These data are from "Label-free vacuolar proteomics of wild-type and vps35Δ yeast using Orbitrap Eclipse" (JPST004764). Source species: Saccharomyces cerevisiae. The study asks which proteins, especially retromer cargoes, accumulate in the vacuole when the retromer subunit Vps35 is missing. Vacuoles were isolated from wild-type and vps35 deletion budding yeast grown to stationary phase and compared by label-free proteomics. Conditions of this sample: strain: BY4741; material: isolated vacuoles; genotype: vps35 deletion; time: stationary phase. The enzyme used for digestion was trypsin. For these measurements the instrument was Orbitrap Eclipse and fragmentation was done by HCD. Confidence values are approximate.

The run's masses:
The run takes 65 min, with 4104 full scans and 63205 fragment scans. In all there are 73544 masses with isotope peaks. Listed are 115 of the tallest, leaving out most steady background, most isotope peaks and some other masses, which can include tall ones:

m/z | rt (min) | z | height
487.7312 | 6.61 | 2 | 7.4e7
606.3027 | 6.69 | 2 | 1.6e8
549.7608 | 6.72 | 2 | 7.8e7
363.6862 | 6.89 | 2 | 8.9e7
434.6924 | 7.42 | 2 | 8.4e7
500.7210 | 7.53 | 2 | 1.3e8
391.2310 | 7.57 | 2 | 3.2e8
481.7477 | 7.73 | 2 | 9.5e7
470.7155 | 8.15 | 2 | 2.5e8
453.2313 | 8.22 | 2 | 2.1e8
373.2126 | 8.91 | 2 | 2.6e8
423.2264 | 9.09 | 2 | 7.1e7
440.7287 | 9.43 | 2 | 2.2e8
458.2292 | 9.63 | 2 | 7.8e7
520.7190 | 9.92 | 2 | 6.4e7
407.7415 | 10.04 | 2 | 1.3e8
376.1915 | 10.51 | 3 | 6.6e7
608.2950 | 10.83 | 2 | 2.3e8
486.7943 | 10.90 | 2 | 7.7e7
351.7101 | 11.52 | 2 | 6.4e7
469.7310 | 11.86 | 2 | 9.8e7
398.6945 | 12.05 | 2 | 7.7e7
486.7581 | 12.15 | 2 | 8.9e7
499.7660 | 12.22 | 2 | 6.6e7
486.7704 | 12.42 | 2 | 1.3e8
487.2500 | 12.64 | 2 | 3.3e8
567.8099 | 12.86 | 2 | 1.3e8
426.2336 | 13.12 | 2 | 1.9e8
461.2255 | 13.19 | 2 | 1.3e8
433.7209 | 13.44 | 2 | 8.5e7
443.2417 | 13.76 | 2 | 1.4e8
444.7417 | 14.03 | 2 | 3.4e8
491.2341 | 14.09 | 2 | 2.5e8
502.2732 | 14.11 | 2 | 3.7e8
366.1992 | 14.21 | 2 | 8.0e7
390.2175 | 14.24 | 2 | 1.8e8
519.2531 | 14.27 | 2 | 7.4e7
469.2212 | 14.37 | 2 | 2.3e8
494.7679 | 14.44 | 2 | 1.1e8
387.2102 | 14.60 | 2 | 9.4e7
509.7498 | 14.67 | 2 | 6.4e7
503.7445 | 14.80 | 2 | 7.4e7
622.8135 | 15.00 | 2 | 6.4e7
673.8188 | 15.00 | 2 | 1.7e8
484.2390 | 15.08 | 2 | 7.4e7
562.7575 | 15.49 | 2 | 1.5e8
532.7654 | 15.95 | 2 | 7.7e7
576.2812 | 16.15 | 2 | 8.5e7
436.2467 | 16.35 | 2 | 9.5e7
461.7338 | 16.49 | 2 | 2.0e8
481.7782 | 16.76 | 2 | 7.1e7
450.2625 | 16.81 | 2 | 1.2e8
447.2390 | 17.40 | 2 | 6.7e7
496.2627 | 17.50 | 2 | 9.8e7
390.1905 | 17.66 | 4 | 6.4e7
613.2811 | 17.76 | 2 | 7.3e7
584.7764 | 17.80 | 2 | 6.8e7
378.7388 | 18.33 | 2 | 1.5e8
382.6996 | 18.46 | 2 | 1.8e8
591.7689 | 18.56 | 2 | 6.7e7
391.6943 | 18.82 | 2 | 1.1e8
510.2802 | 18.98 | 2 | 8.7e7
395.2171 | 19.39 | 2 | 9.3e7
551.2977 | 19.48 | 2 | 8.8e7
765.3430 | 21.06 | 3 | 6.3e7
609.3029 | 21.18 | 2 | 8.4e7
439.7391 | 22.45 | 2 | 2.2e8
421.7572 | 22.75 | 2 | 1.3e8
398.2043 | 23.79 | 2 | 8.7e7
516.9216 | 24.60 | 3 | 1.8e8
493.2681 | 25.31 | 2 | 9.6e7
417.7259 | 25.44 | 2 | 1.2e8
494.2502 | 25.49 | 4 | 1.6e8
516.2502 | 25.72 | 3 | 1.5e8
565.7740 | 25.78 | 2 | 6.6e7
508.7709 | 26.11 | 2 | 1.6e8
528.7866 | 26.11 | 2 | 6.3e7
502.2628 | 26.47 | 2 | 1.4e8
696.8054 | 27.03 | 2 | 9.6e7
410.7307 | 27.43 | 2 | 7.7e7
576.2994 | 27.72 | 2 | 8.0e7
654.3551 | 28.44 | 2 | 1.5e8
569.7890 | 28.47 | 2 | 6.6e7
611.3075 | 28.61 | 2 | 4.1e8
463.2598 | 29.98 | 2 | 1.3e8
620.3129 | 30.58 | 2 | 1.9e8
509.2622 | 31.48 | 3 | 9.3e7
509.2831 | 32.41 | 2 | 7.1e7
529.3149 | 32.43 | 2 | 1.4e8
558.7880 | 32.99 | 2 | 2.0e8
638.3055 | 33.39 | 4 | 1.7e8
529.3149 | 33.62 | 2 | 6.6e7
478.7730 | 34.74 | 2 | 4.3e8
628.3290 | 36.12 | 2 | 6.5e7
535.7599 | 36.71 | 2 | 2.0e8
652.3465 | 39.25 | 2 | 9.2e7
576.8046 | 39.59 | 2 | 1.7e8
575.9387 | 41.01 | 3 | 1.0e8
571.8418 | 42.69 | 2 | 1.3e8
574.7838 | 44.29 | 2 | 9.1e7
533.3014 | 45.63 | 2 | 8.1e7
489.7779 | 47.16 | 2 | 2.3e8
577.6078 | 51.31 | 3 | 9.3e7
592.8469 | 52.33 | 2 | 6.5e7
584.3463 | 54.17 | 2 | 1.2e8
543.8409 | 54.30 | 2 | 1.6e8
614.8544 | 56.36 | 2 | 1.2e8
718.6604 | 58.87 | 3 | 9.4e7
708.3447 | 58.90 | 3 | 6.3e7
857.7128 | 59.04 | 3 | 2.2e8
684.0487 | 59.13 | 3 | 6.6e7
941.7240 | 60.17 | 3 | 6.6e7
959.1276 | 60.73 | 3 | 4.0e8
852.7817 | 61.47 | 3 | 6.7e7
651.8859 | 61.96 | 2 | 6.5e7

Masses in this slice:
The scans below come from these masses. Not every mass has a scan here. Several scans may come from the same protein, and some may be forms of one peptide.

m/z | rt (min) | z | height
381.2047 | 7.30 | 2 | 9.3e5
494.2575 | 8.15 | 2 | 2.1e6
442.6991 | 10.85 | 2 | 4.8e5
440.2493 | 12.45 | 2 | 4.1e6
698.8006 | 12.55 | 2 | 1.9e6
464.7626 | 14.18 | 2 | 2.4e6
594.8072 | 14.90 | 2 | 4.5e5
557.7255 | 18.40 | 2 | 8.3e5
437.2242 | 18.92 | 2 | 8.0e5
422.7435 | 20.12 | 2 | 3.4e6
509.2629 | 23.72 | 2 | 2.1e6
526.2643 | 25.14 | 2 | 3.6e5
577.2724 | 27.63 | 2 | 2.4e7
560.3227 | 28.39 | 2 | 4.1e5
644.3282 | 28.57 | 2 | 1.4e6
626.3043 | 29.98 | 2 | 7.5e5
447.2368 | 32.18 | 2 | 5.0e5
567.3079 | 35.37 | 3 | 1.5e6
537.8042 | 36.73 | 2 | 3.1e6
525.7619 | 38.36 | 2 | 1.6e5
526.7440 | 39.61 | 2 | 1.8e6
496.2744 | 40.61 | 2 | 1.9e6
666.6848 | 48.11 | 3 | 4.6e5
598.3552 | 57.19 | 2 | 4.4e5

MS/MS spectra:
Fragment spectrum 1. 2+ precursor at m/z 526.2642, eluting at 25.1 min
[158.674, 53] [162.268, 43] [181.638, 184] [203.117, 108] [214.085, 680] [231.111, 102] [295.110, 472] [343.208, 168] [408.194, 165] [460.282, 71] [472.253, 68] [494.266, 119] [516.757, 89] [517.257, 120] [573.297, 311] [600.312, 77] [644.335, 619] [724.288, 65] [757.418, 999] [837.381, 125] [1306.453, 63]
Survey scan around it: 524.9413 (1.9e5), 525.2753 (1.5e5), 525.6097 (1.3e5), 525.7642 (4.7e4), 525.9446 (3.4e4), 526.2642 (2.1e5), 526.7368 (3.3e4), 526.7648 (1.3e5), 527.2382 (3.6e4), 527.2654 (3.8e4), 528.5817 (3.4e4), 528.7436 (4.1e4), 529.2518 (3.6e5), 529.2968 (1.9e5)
Assignment: FM[Oxidation]LATEPAR
Confidence: 0.99
Next best: -
Labelled peaks:
y7	757.418
y6	644.335
b2	295.110
y5	573.297
y3	343.208
b3	408.194
prec-H2O++	517.257
prec-CH4SO++	494.266
b2-CH4SO	231.111
y4	472.253

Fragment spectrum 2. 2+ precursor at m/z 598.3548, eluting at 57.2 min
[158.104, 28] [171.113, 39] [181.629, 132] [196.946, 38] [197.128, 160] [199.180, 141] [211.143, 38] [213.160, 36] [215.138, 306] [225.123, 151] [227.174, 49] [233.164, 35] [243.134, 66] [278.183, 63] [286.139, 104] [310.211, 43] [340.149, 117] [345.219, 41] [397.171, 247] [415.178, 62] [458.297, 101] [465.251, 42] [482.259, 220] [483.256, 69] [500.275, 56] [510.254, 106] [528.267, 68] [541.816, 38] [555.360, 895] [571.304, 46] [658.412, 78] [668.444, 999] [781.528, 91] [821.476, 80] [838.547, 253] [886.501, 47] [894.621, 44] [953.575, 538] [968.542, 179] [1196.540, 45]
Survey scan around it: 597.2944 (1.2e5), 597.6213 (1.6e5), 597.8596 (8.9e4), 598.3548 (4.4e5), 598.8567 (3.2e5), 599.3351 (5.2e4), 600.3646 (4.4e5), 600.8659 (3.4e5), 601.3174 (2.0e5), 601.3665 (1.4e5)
Assignment: ELDGILPLVAR
Confidence: 0.99
Next best: -
Labelled peaks:
y6	668.444
y5	555.360
y9	953.575
a2	215.138
y8	838.547
b4-H2O	397.171
b2-H2O	225.123
internal-IL-CO	199.180
b3-H2O	340.149
b5-H2O	510.254
internal-LDG	286.139
y7	781.528
b5	528.267
b2	243.134
y5++	278.183
b4	415.178
internal-IL	227.174
internal-PLV	310.211
internal-GI	171.113
internal-LP	211.143
internal-LV	213.160

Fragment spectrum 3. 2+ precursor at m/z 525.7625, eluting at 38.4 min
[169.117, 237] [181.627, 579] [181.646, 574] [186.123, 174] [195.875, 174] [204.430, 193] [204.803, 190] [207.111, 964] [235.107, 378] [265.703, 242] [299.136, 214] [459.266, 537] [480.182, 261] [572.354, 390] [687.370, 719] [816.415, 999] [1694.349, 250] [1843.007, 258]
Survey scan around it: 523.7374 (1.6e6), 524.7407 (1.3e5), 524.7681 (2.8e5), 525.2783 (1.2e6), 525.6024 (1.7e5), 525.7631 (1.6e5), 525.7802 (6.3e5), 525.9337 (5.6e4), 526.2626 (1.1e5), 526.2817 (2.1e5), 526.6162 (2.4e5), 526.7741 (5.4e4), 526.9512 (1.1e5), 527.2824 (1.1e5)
Assignment: SFEDIINGR
Confidence: 0.99
Next best: -
Labelled peaks:
y7	816.415
a2	207.111
y6	687.370
y4	459.266
y5	572.354
b2	235.107

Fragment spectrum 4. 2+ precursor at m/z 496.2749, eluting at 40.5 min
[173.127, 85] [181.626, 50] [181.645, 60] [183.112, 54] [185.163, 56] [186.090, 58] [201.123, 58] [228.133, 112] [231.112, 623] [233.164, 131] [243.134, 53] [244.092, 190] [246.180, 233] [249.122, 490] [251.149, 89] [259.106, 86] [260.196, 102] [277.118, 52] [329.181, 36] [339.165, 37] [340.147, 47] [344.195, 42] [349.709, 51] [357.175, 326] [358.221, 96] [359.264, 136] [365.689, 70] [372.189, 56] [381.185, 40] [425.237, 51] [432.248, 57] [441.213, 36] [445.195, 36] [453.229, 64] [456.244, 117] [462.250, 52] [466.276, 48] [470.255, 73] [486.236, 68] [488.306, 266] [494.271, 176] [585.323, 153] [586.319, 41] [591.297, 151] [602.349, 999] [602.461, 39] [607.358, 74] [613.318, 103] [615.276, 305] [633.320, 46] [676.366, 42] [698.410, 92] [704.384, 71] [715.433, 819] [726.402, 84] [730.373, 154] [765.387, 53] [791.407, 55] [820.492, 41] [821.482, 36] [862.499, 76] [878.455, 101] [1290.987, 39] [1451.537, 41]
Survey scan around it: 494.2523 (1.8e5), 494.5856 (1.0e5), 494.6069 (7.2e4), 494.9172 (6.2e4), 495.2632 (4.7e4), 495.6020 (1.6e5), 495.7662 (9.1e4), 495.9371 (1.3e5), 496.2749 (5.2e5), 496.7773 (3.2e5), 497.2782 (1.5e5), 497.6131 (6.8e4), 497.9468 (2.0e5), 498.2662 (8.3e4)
Assignment: EFLNELVK
Confidence: 0.99
Next best: -
Labelled peaks:
y5	602.349
y6	715.433
a2	249.122
internal-LNE	357.175
b5-H2O	615.276
y4	488.306
y2	246.180
internal-NE	244.092
y5-NH3	585.323
y3	359.264
internal-NELV	456.244
internal-LN	228.133
y6++	358.221
y6-NH3	698.410
b2-H2O	259.106
y7	862.499
b4-H2O	486.236
b3-H2O	372.189
internal-EL	243.134
b2	277.118
y6-NH3++	349.709
internal-LNE-H2O	339.165
Looks chimeric with: IHSGVLSSIESDLK/3 at m/z 495.60, with b2 251.149, y2 260.196, b5 494.271, y5 591.297, b6 607.358, y6 704.384, y7 791.407

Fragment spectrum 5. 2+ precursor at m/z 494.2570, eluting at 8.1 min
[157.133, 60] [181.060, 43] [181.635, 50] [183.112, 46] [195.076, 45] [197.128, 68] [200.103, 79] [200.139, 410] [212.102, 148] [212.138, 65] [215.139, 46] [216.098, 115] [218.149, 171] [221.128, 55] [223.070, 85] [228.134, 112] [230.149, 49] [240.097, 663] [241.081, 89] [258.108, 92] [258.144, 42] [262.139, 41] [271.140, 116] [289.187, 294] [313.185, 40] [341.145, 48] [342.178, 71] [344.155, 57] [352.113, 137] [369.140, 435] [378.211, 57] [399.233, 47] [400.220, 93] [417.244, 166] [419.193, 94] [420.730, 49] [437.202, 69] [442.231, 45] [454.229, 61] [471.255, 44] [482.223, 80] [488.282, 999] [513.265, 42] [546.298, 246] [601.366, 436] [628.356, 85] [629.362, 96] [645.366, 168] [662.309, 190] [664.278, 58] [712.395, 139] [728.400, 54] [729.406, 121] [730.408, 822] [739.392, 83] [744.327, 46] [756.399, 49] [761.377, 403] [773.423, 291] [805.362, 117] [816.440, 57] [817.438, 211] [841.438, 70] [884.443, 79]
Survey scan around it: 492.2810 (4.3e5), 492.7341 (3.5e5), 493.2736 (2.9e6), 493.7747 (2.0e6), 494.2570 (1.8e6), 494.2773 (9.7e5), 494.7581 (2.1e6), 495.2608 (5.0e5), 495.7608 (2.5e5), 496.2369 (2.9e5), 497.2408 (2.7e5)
Assignment: EQEIAQAAK
Confidence: 0.99
Next best: -
Labelled peaks:
y5	488.282
y7	730.408
b2-H2O	240.097
y6	601.366
b3-H2O	369.140
y2-H2O	200.139
y3	289.187
y2	218.149
y4	417.244
y7-H2O	712.395
internal-AQA	271.140
y4-NH3	400.220
b2	258.108
b2-NH3	241.081
b4-H2O	482.223
internal-AQ	200.103
internal-AQAA	342.178
y8-NH3	841.438
y8-H2O++	420.730
y4-H2O	399.233
internal-QEIA	442.231
y5-NH3	471.255
internal-IAQ	313.185

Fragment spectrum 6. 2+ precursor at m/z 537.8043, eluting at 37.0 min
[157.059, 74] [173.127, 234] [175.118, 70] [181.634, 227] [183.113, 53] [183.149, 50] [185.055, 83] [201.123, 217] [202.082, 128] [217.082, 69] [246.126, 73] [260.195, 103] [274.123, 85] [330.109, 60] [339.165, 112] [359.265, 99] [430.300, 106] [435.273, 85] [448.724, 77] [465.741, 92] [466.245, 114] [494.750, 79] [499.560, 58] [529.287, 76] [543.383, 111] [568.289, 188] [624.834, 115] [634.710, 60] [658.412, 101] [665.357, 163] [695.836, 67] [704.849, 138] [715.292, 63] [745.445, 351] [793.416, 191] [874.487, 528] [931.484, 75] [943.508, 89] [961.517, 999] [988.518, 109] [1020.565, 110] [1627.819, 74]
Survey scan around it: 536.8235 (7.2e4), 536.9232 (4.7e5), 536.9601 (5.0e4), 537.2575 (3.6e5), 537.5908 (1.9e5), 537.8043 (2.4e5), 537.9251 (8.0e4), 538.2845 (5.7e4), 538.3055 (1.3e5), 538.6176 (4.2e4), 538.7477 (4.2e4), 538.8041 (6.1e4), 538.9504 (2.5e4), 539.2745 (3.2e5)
Assignment: ISESDLAVLK
Confidence: 0.99
Next best: -
Labelled peaks:
y9	961.517
y8	874.487
y7	745.445
a2	173.127
b2	201.123
y5	543.383
y4	430.300
y2	260.195
y6	658.412
y3	359.265
y9-H2O	943.508
prec-NH3++	529.287
internal-SE	217.082
b2-H2O	183.113

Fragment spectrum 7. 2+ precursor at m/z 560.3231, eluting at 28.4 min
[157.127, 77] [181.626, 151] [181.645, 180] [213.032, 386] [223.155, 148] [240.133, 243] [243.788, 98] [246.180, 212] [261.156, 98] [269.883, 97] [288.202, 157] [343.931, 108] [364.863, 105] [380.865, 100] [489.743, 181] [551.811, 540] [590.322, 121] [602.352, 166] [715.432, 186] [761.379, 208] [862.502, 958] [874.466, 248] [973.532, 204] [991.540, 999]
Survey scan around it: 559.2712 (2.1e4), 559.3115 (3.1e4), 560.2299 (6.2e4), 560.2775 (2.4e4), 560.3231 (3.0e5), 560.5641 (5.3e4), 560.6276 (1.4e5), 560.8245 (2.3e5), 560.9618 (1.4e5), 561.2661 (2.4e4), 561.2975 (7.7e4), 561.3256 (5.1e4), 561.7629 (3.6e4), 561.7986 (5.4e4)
Relative to scan 4, the neutral mass is about 128.10 Da heavier. Shared peaks include that scan's y2, y5, y6 and y7.
Assignment: KEFLNELVK
Confidence: 0.99
Next best: -
Labelled peaks:
y8	991.540
y7	862.502
prec-NH3++	551.811
b7	874.466
b2-H2O	240.133
y2	246.180
b6	761.379
b8	973.532
y6	715.432
y5	602.352

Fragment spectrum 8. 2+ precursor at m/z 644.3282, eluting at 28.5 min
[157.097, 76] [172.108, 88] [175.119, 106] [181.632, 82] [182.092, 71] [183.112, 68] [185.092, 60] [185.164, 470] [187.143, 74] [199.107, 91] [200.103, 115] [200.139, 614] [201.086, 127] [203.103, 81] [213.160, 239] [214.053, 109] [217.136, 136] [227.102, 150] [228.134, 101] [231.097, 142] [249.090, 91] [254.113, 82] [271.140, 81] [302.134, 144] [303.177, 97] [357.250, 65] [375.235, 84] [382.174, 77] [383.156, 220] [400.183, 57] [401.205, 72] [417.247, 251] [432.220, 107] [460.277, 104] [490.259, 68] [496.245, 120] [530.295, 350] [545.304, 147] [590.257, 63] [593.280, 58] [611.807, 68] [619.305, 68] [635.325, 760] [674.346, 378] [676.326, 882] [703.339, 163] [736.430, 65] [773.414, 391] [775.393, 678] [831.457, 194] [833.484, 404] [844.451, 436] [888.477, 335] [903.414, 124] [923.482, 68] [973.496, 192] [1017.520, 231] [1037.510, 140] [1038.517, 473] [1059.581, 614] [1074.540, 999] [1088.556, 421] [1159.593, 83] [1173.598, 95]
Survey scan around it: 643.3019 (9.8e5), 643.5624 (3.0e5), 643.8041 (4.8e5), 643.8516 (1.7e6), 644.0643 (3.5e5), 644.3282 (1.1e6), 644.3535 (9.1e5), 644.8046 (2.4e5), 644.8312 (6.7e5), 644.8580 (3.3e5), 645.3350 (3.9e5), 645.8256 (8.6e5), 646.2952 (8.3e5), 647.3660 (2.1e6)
Assignment: QAAELVGEDLSR
Confidence: 0.99
Next best: -
Labelled peaks:
y6	676.326
prec-H2O++	635.325
y7	775.393
y10	1088.556
y8	888.477
y9	1017.520
b4-NH3	383.156
b5-NH3	496.245
b2	200.103
y1	175.119
a2	172.108
y3	375.235
y11	1159.593
b3-NH3	254.113
b3	271.140
b4-H2O	382.174
b2-H2O	182.092
y5	619.305
y4	490.259
b4	400.183

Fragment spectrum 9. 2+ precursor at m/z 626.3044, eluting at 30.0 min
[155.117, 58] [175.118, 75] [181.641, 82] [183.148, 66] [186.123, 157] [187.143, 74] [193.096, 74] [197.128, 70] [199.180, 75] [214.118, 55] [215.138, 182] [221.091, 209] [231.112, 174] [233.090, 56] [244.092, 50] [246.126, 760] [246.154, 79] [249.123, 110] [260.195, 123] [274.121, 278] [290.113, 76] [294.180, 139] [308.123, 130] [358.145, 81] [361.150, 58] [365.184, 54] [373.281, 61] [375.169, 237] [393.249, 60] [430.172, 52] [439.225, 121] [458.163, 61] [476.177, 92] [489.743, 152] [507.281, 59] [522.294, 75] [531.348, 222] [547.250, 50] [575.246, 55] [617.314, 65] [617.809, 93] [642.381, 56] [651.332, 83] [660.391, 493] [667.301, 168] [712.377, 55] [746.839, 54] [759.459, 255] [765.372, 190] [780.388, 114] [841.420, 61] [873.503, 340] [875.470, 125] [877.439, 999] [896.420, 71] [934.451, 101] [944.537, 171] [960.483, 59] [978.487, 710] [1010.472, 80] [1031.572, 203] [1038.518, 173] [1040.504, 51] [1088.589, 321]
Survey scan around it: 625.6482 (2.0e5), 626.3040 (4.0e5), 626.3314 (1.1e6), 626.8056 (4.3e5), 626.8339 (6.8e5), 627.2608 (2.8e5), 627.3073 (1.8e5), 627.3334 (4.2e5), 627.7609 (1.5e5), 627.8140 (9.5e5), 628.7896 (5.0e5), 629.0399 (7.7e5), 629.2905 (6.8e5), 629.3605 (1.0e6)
Assignment: C[Carbamidomethyl]ITPLYEEAR
Confidence: 0.99
Next best: -
Labelled peaks:
y7	877.439
a2	246.126
y8	978.487
b2	274.121
b3	375.169
y5	667.301
y8++	489.743
y7++	439.225
y6	780.388
y2	246.154
y1	175.118
y8-H2O	960.483

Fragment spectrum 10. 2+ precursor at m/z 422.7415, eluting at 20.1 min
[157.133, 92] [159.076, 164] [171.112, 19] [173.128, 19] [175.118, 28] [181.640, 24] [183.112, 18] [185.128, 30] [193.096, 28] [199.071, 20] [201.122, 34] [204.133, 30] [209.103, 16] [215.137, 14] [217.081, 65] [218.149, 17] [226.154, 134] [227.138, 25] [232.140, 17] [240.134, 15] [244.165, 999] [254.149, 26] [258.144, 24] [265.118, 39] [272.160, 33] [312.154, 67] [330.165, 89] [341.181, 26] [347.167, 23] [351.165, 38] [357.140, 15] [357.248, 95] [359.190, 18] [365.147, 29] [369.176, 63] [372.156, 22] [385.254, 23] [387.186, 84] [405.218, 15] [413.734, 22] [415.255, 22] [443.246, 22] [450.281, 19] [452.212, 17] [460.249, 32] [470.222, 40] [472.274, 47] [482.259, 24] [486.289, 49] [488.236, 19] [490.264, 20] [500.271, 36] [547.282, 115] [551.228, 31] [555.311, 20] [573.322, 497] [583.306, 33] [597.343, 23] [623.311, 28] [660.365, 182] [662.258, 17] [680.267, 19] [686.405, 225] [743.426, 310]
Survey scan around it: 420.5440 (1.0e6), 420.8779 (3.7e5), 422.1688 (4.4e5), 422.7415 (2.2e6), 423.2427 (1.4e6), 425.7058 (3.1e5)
Assignment: TGLSEIPK
Confidence: 0.99
Next best: -
Labelled peaks:
y2	244.165
y5	573.322
y7	743.426
y6	686.405
b2	159.076
y2-H2O	226.154
y3	357.248
internal-LSE	330.165
internal-GLSE	387.186
internal-LSE-H2O	312.154
internal-SE	217.081
y4	486.289
b5-H2O	470.222
internal-LS	201.122
b6-H2O	583.306
b3	272.160
b4-H2O	341.181
b3-H2O	254.149
y2-NH3	227.138
internal-GLS	258.144
prec-H2O++	413.734
internal-LSEI	443.246
internal-SE-H2O	199.071
y5-H2O	555.311
b5	488.236
internal-GL	171.112
internal-LS-CO	173.128
b4	359.190
internal-LS-H2O	183.112
internal-GLS-H2O	240.134

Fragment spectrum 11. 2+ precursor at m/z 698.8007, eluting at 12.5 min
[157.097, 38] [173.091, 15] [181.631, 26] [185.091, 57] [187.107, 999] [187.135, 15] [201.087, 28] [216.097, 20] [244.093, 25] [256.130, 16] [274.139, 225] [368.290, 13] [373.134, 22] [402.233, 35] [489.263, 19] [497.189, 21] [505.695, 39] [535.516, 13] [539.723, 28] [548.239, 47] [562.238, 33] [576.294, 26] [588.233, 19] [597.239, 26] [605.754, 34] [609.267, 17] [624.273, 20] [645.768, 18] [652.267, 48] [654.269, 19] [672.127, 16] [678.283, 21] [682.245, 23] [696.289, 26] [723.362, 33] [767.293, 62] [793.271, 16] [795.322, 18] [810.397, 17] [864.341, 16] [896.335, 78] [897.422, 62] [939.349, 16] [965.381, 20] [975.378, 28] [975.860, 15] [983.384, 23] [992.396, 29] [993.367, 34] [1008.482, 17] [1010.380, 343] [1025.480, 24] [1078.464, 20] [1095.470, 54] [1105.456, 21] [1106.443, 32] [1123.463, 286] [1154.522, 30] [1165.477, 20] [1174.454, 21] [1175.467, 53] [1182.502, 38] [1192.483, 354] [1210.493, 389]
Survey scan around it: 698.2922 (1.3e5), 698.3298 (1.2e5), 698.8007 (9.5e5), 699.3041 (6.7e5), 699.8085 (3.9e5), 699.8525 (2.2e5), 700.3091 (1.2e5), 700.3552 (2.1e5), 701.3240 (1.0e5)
Assignment: AEQGEHDENISPA
Confidence: 0.99
Next best: -
Labelled peaks:
y2	187.107
b11	1210.493
b11-H2O	1192.483
b9	1010.380
b10	1123.463
y3	274.139
b8	896.335
b7	767.293
internal-SP	185.091
a10	1095.470
b6	652.267
b9++	505.695
internal-SP-CO	157.097
a11	1182.502
b11++	605.754
b10++	562.238
b10-NH3	1106.443
b2	201.087
b11-NH3++	597.239
internal-EN	244.093
b10-H2O	1105.456
internal-EN-CO	216.097
a6	624.273
b12-NH3++	645.768
y3-H2O	256.130
a2	173.091

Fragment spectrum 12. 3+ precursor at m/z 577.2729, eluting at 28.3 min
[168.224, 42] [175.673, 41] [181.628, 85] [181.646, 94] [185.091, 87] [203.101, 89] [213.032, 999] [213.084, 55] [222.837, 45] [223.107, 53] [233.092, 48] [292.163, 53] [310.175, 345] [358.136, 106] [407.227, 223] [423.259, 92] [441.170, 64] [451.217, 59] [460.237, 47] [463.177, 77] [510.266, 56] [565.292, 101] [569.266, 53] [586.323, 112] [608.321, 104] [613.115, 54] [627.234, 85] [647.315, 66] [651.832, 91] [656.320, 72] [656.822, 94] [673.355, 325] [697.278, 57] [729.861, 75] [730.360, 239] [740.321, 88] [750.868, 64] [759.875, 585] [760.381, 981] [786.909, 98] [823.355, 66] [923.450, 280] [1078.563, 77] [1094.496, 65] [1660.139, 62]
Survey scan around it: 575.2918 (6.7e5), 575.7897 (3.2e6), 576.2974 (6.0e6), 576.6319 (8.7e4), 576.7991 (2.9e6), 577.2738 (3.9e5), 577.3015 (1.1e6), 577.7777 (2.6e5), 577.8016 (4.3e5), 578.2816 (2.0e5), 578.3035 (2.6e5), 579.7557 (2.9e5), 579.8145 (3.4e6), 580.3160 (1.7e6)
Assignment: none found

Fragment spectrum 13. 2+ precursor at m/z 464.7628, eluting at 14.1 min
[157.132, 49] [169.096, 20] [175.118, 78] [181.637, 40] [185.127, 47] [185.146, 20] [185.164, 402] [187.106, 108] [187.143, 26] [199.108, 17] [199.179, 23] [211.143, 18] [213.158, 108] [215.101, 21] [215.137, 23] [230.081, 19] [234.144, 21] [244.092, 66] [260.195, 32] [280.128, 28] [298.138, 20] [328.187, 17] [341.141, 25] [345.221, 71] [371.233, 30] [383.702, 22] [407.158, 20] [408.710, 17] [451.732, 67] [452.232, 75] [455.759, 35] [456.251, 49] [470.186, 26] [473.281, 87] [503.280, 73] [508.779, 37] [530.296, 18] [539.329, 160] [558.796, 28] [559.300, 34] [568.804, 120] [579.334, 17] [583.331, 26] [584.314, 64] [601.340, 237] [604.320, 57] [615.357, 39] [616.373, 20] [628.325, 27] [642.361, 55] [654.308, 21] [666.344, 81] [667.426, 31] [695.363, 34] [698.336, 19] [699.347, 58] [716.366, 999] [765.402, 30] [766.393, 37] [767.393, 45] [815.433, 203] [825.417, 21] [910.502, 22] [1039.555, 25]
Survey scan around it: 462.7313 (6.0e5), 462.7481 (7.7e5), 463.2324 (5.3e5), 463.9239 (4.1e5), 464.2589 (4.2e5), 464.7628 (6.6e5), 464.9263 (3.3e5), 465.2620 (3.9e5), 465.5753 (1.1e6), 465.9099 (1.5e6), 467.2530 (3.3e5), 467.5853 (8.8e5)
Assignment: LVDQQGLR
Confidence: 0.99
Next best: -
Labelled peaks:
y6	716.366
a2	185.164
y5	601.340
y7	815.433
internal-VD-CO	187.106
b2	213.158
y4	473.281
y1	175.118
y3	345.221
internal-DQ	244.092
y6-NH3	699.347
b4	456.251
prec-H2O++	455.759
internal-VD	215.101
b3	328.187

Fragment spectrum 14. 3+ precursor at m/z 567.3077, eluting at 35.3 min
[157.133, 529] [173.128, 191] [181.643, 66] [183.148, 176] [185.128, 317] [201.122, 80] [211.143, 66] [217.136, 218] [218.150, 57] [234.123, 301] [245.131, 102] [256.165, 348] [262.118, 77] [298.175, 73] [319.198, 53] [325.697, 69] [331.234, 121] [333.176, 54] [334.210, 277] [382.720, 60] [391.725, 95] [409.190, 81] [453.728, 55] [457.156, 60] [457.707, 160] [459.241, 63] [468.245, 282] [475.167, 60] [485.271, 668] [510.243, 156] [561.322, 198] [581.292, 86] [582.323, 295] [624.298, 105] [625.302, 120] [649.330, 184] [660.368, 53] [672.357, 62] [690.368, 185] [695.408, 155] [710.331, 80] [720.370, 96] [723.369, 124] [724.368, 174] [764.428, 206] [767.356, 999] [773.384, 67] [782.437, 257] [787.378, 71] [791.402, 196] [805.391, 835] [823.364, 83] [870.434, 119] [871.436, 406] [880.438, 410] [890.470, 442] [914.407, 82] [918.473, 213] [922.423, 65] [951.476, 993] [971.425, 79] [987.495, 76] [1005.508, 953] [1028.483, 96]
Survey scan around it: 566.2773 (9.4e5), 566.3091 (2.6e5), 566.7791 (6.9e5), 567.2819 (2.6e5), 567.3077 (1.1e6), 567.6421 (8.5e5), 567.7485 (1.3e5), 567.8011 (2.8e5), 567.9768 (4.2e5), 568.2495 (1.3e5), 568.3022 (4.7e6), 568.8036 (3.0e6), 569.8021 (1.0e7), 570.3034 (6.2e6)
Assignment: unassigned

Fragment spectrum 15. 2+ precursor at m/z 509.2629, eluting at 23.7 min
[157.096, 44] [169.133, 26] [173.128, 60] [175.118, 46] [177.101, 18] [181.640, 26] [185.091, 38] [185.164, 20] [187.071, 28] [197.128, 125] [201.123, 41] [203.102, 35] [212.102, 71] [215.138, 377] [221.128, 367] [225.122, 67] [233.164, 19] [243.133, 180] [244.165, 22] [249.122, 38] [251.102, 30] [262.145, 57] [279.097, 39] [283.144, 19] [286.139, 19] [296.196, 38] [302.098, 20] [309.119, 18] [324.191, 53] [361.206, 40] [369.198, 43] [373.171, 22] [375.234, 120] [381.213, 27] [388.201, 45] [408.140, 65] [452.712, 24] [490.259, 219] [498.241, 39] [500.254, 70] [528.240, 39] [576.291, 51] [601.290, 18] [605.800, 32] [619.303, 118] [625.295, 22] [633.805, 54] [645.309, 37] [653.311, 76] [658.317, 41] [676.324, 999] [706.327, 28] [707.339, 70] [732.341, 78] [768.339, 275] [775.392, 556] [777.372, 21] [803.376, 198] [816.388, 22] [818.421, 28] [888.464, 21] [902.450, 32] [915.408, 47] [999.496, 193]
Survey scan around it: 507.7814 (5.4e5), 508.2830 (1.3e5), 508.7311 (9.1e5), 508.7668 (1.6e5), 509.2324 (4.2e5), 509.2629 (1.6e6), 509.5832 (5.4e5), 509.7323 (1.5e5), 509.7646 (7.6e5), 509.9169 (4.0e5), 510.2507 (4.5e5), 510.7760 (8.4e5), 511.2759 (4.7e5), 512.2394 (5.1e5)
Compared with scan 8, this peptide measures about 270.13 Da lighter. Shared peaks include scan 8's y1, y3, y4, y5, y6 and y7.
Assignment: ELVGEDLSR
Confidence: 0.99
Next best: -
Labelled peaks:
y6	676.324
y7	775.392
a2	215.138
y4	490.259
b2	243.133
y3	375.234
y5	619.303
prec-H2O++	500.254
b2-H2O	225.122
internal-LS-CO	173.128
b3-H2O	324.191
y1	175.118
y7++	388.201
internal-VG	157.096
y6-H2O	658.317
internal-LS	201.123
internal-GE	187.071
b4-H2O	381.213
internal-GED	302.098
internal-VGE	286.139
y5-H2O	601.290

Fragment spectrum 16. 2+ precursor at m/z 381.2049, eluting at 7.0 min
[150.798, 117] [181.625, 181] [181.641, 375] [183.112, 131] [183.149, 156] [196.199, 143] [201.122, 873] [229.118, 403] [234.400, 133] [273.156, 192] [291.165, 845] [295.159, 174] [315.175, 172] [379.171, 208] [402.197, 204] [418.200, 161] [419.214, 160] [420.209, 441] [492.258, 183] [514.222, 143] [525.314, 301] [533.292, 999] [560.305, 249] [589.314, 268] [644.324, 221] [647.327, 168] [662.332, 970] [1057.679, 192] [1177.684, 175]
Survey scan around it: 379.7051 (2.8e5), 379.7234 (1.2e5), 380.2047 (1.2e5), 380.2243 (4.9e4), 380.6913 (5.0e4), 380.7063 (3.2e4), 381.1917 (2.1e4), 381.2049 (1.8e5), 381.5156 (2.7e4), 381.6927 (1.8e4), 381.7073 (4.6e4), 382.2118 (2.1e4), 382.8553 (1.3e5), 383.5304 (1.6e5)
Assignment: VELEGSK
Confidence: 0.99
Next best: -
Labelled peaks:
y5	533.292
y6	662.332
a2	201.122
y3	291.165
y4	420.209
b2	229.118
y6-H2O	644.324
y4-H2O	402.197
y3-H2O	273.156

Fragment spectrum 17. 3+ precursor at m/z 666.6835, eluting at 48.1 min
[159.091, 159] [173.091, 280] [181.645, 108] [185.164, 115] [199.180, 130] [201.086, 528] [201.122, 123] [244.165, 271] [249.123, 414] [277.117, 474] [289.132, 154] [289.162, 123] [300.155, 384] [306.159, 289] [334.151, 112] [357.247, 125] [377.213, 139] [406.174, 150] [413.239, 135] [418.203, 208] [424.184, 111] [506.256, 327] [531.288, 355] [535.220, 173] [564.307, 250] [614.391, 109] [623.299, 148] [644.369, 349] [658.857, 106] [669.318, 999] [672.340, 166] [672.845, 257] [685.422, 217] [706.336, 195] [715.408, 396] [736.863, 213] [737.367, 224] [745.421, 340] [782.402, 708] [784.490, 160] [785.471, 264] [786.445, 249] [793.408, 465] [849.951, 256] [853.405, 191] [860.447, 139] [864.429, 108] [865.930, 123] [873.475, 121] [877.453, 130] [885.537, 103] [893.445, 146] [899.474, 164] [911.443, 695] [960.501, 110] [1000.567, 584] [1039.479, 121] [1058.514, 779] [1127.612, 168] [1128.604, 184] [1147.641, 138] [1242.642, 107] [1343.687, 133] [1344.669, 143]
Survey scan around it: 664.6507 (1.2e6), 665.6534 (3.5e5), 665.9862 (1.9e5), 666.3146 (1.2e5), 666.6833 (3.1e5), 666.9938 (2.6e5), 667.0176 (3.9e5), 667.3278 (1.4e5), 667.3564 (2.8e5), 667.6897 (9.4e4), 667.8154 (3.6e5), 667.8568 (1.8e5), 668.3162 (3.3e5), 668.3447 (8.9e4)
Assignment: AEVIIETDGPIDPFKEPK
Confidence: 0.99
Next best: -
Labelled peaks:
b2	201.086
y14++	793.408
b3	300.155
y6	745.421
a2	173.091
y2	244.165
y12++ 13C	672.845
y15++	849.951
y10++	564.307
y13++ 13C	737.367
y13++	736.863
y10	1127.612
y12++	672.340
y16++	899.474
y7	860.447
b4	413.239
y12	1343.687
y11	1242.642
Looks chimeric with: KSEDFVFGESSAALLENR/3 at m/z 666.99, with y2 289.162, y3 418.203, y4 531.288, y5 644.369, b6 706.336, y6 715.408, y7 786.445, b7 853.405, y8 873.475

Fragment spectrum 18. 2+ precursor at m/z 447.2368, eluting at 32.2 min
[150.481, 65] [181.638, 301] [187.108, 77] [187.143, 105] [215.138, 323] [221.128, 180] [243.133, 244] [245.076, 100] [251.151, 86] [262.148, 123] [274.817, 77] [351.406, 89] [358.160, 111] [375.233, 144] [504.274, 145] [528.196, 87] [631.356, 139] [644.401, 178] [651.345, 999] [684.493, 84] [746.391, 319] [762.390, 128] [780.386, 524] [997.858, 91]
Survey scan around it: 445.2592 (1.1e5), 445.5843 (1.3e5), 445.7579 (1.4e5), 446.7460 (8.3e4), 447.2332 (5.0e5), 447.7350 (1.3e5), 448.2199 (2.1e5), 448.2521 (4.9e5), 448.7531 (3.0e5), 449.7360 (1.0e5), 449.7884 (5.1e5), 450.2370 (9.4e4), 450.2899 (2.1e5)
Assignment: IEFEISR
Confidence: 0.99
Next best: -
Labelled peaks:
y5	651.345
y6	780.386
a2	215.138
b2	243.133
y4	504.274
y3	375.233
y2	262.148

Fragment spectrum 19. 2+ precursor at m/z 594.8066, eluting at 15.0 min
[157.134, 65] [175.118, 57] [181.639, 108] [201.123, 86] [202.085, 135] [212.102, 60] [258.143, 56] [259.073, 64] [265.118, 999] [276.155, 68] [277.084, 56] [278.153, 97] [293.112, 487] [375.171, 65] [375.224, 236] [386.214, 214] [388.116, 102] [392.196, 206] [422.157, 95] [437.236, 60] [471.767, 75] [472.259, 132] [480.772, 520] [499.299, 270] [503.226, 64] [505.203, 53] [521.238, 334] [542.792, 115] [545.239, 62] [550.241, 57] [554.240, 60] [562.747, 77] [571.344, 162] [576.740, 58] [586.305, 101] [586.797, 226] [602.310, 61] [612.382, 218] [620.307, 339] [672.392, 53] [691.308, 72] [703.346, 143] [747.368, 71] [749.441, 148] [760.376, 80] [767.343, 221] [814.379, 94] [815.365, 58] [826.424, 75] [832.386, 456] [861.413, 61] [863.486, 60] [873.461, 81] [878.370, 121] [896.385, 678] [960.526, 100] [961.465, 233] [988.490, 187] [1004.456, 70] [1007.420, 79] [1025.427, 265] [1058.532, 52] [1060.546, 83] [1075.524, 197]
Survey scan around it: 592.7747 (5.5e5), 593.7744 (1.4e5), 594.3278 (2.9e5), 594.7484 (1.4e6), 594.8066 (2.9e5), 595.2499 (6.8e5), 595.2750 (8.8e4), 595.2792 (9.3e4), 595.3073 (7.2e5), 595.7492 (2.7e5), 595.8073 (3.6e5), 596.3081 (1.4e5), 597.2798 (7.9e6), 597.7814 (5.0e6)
Assignment: LSDSNTPVVEK
Confidence: 0.90
Next best: -
Labelled peaks:
y3	375.224
y10	1075.524
y9	988.490
y5	571.344
b2	201.123
y8	873.461
y2	276.155
y8++	437.236
y2-H2O	258.143
y6	672.392
Looks chimeric with: NDPNHILPNR/2 at m/z 595.31, with y1 175.118, y3 386.214, y4 499.299, y5 612.382, y6 749.441, y7 863.486

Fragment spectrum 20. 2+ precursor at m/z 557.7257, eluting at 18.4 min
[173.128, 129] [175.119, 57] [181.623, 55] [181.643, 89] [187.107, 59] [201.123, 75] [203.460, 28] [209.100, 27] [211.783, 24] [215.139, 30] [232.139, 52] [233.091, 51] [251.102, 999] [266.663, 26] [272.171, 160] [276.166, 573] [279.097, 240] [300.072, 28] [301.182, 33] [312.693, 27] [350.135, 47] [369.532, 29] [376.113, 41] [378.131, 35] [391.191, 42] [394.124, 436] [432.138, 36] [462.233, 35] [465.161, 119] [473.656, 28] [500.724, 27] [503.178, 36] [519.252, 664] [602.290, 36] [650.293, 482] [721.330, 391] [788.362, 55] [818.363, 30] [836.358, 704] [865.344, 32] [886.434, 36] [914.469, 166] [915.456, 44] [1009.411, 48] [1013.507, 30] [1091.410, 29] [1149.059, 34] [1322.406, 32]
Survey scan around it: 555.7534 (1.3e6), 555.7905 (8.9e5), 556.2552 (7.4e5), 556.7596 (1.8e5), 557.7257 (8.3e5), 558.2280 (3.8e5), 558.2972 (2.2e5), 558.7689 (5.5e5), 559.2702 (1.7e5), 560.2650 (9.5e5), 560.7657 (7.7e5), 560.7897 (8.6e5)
Assignment: DYDAMGADTR
Confidence: 0.99
Next best: -
Labelled peaks:
a2	251.102
y8	836.358
y5	519.252
y2	276.166
y6	650.293
b3	394.124
y7	721.330
b2	279.097
b4	465.161
y1	175.119
internal-YDA	350.135
y3	391.191
b3-H2O	376.113
y4	462.233

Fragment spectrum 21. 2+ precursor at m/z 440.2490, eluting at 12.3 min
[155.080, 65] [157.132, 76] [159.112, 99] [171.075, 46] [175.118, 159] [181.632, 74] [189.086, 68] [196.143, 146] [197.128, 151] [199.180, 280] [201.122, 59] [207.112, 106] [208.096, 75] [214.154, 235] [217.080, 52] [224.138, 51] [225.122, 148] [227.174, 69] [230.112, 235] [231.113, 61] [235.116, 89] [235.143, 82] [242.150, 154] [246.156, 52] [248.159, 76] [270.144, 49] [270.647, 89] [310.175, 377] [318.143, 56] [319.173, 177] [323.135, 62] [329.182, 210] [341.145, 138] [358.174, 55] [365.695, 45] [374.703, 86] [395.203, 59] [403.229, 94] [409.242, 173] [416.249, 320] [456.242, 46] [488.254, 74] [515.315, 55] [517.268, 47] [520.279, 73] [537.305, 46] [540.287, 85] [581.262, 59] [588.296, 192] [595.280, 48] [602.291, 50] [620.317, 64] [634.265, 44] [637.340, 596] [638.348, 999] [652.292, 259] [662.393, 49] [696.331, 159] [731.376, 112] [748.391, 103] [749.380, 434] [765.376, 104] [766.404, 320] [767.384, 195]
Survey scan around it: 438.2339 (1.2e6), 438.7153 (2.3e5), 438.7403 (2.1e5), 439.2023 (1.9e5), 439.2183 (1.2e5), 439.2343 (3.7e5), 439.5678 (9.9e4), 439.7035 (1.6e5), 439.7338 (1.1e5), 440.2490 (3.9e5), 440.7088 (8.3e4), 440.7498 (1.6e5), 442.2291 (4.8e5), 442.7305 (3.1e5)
Assignment: LQTQVYK
Confidence: 0.99
Next best: -
Labelled peaks:
y5	638.348
y6-NH3	749.380
y2	310.175
y6	766.404
a2	214.154
internal-TQV	329.182
y3	409.242
b2	242.150
b2-NH3	225.122
y6-H2O	748.391
y6-H2O++	374.703
y4-NH3	520.279
b2-H2O	224.138
y4	537.305

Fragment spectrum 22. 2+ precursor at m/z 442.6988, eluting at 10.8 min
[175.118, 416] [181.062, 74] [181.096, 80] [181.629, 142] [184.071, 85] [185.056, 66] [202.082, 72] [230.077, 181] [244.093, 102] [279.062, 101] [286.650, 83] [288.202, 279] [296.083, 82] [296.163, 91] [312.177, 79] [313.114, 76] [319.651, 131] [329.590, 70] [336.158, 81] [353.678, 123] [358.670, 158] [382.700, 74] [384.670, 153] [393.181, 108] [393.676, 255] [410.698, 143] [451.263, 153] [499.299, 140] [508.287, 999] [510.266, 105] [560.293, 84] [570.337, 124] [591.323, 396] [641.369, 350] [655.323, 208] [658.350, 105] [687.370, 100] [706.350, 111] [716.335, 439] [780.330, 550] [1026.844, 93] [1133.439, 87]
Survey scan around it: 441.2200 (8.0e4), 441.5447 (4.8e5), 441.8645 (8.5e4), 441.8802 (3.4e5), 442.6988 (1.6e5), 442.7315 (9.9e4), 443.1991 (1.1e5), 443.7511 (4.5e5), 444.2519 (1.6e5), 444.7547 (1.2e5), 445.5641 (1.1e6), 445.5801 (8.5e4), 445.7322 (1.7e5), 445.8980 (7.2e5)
Assignment: NDM[Oxidation]GYIR
Confidence: 0.99
Next best: -
Labelled peaks:
y4	508.287
y1	175.118
y5-CH4SO	591.323
y2	288.202
y5	655.323
b2	230.077
y3	451.263
prec-CH4SO++	410.698
y5-NH3++	319.651
y6-CH4SO	706.350
b3-CH4SO	313.114
a2	202.082

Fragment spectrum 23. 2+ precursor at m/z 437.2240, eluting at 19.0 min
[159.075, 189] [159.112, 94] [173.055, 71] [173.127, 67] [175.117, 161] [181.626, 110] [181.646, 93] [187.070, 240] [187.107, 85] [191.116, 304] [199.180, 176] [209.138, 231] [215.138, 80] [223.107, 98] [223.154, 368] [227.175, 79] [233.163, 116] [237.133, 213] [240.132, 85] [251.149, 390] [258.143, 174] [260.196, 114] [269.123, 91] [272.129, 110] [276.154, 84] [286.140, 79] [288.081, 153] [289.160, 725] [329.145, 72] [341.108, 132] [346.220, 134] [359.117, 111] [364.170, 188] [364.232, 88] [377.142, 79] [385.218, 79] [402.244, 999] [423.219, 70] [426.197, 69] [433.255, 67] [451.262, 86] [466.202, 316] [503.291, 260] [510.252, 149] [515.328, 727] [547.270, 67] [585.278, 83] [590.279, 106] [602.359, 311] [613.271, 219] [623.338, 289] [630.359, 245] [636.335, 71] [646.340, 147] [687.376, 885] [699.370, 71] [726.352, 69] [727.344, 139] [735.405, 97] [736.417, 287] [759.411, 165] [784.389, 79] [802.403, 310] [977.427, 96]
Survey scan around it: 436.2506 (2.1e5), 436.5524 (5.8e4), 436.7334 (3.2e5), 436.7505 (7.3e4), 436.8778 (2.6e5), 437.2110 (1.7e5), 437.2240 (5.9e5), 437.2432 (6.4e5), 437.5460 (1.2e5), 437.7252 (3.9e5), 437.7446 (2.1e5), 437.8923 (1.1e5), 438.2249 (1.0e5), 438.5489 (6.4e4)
Assignment: ADGDLLGGR
Confidence: 0.99
Next best: -
Labelled peaks:
y4	402.244
y7	687.376
y5	515.328
y3	289.160
y8	802.403
y6	630.359
b2	187.070
a2	159.075
internal-LL-CO	199.180
y1	175.117
internal-DGD	288.081
b4-H2O	341.108
b4	359.117
b6	585.278
internal-LL	227.175
internal-GDL	286.140
y4-NH3	385.218
y8-H2O	784.389
internal-DG	173.055

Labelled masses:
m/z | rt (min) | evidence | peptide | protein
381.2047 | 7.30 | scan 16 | VELEGSK | RLF2
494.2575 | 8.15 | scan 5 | EQEIAQAAK | GGA2
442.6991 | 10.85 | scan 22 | NDM[Oxidation]GYIR | GGA2
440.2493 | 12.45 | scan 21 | LQTQVYK | RPS9A (or a close relative)
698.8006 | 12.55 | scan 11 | AEQGEHDENISPA | ADE1
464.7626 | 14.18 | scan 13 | LVDQQGLR | NPL6
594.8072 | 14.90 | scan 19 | LSDSNTPVVEK | RLF2
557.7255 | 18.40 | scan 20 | DYDAMGADTR | RVB2
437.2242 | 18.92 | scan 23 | ADGDLLGGR | NPL6
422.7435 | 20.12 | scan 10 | TGLSEIPK | NPL6
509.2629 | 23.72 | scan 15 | ELVGEDLSR | ADE1
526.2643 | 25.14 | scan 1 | FM[Oxidation]LATEPAR | NPL6
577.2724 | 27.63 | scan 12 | unknown | -
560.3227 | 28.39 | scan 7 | KEFLNELVK | GGA2
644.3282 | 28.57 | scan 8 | QAAELVGEDLSR | ADE1
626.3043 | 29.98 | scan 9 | C[Carbamidomethyl]ITPLYEEAR | CRZ1
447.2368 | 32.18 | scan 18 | IEFEISR | GGA2
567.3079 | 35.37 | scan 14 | unknown | -
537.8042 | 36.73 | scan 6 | ISESDLAVLK | GGA2
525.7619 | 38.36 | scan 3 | SFEDIINGR | CRZ1
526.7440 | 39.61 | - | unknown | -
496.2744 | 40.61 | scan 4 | EFLNELVK | GGA2
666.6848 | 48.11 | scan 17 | AEVIIETDGPIDPFKEPK | RLF2
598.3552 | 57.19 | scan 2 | ELDGILPLVAR | ADE1

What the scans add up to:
- Scans 1, 10, 13 and 23: 4 peptides of Chromatin structure-remodeling complex subunit RSC7 (NPL6, P32832). These scans cover residues 139-147, 164-172, 343-350 and 400-407 of its 435 residues.
- Scans 2, 8, 11 and 15: 4 peptides of Phosphoribosylaminoimidazole-succinocarboxamide synthase (ADE1, P27616). These scans cover residues 7-17 and 165-189 of its 306 residues.
- Scans 3 and 9: 2 peptides of Transcriptional regulator CRZ1 (CRZ1, P53968). These scans cover residues 390-398 and 661-670 of its 678 residues.
- Scans 4, 5, 6, 7, 18 and 22: 6 peptides of ADP-ribosylation factor-binding protein GGA2 (GGA2, P38817). These scans cover residues 105-113, 149-155, 171-180, 194-202 and 483-489 of its 585 residues.
- Scans 16, 17 and 19: 3 peptides of Chromatin assembly factor 1 subunit A (RLF2, Q12495). These scans cover residues 237-247, 274-280 and 475-492 of its 606 residues.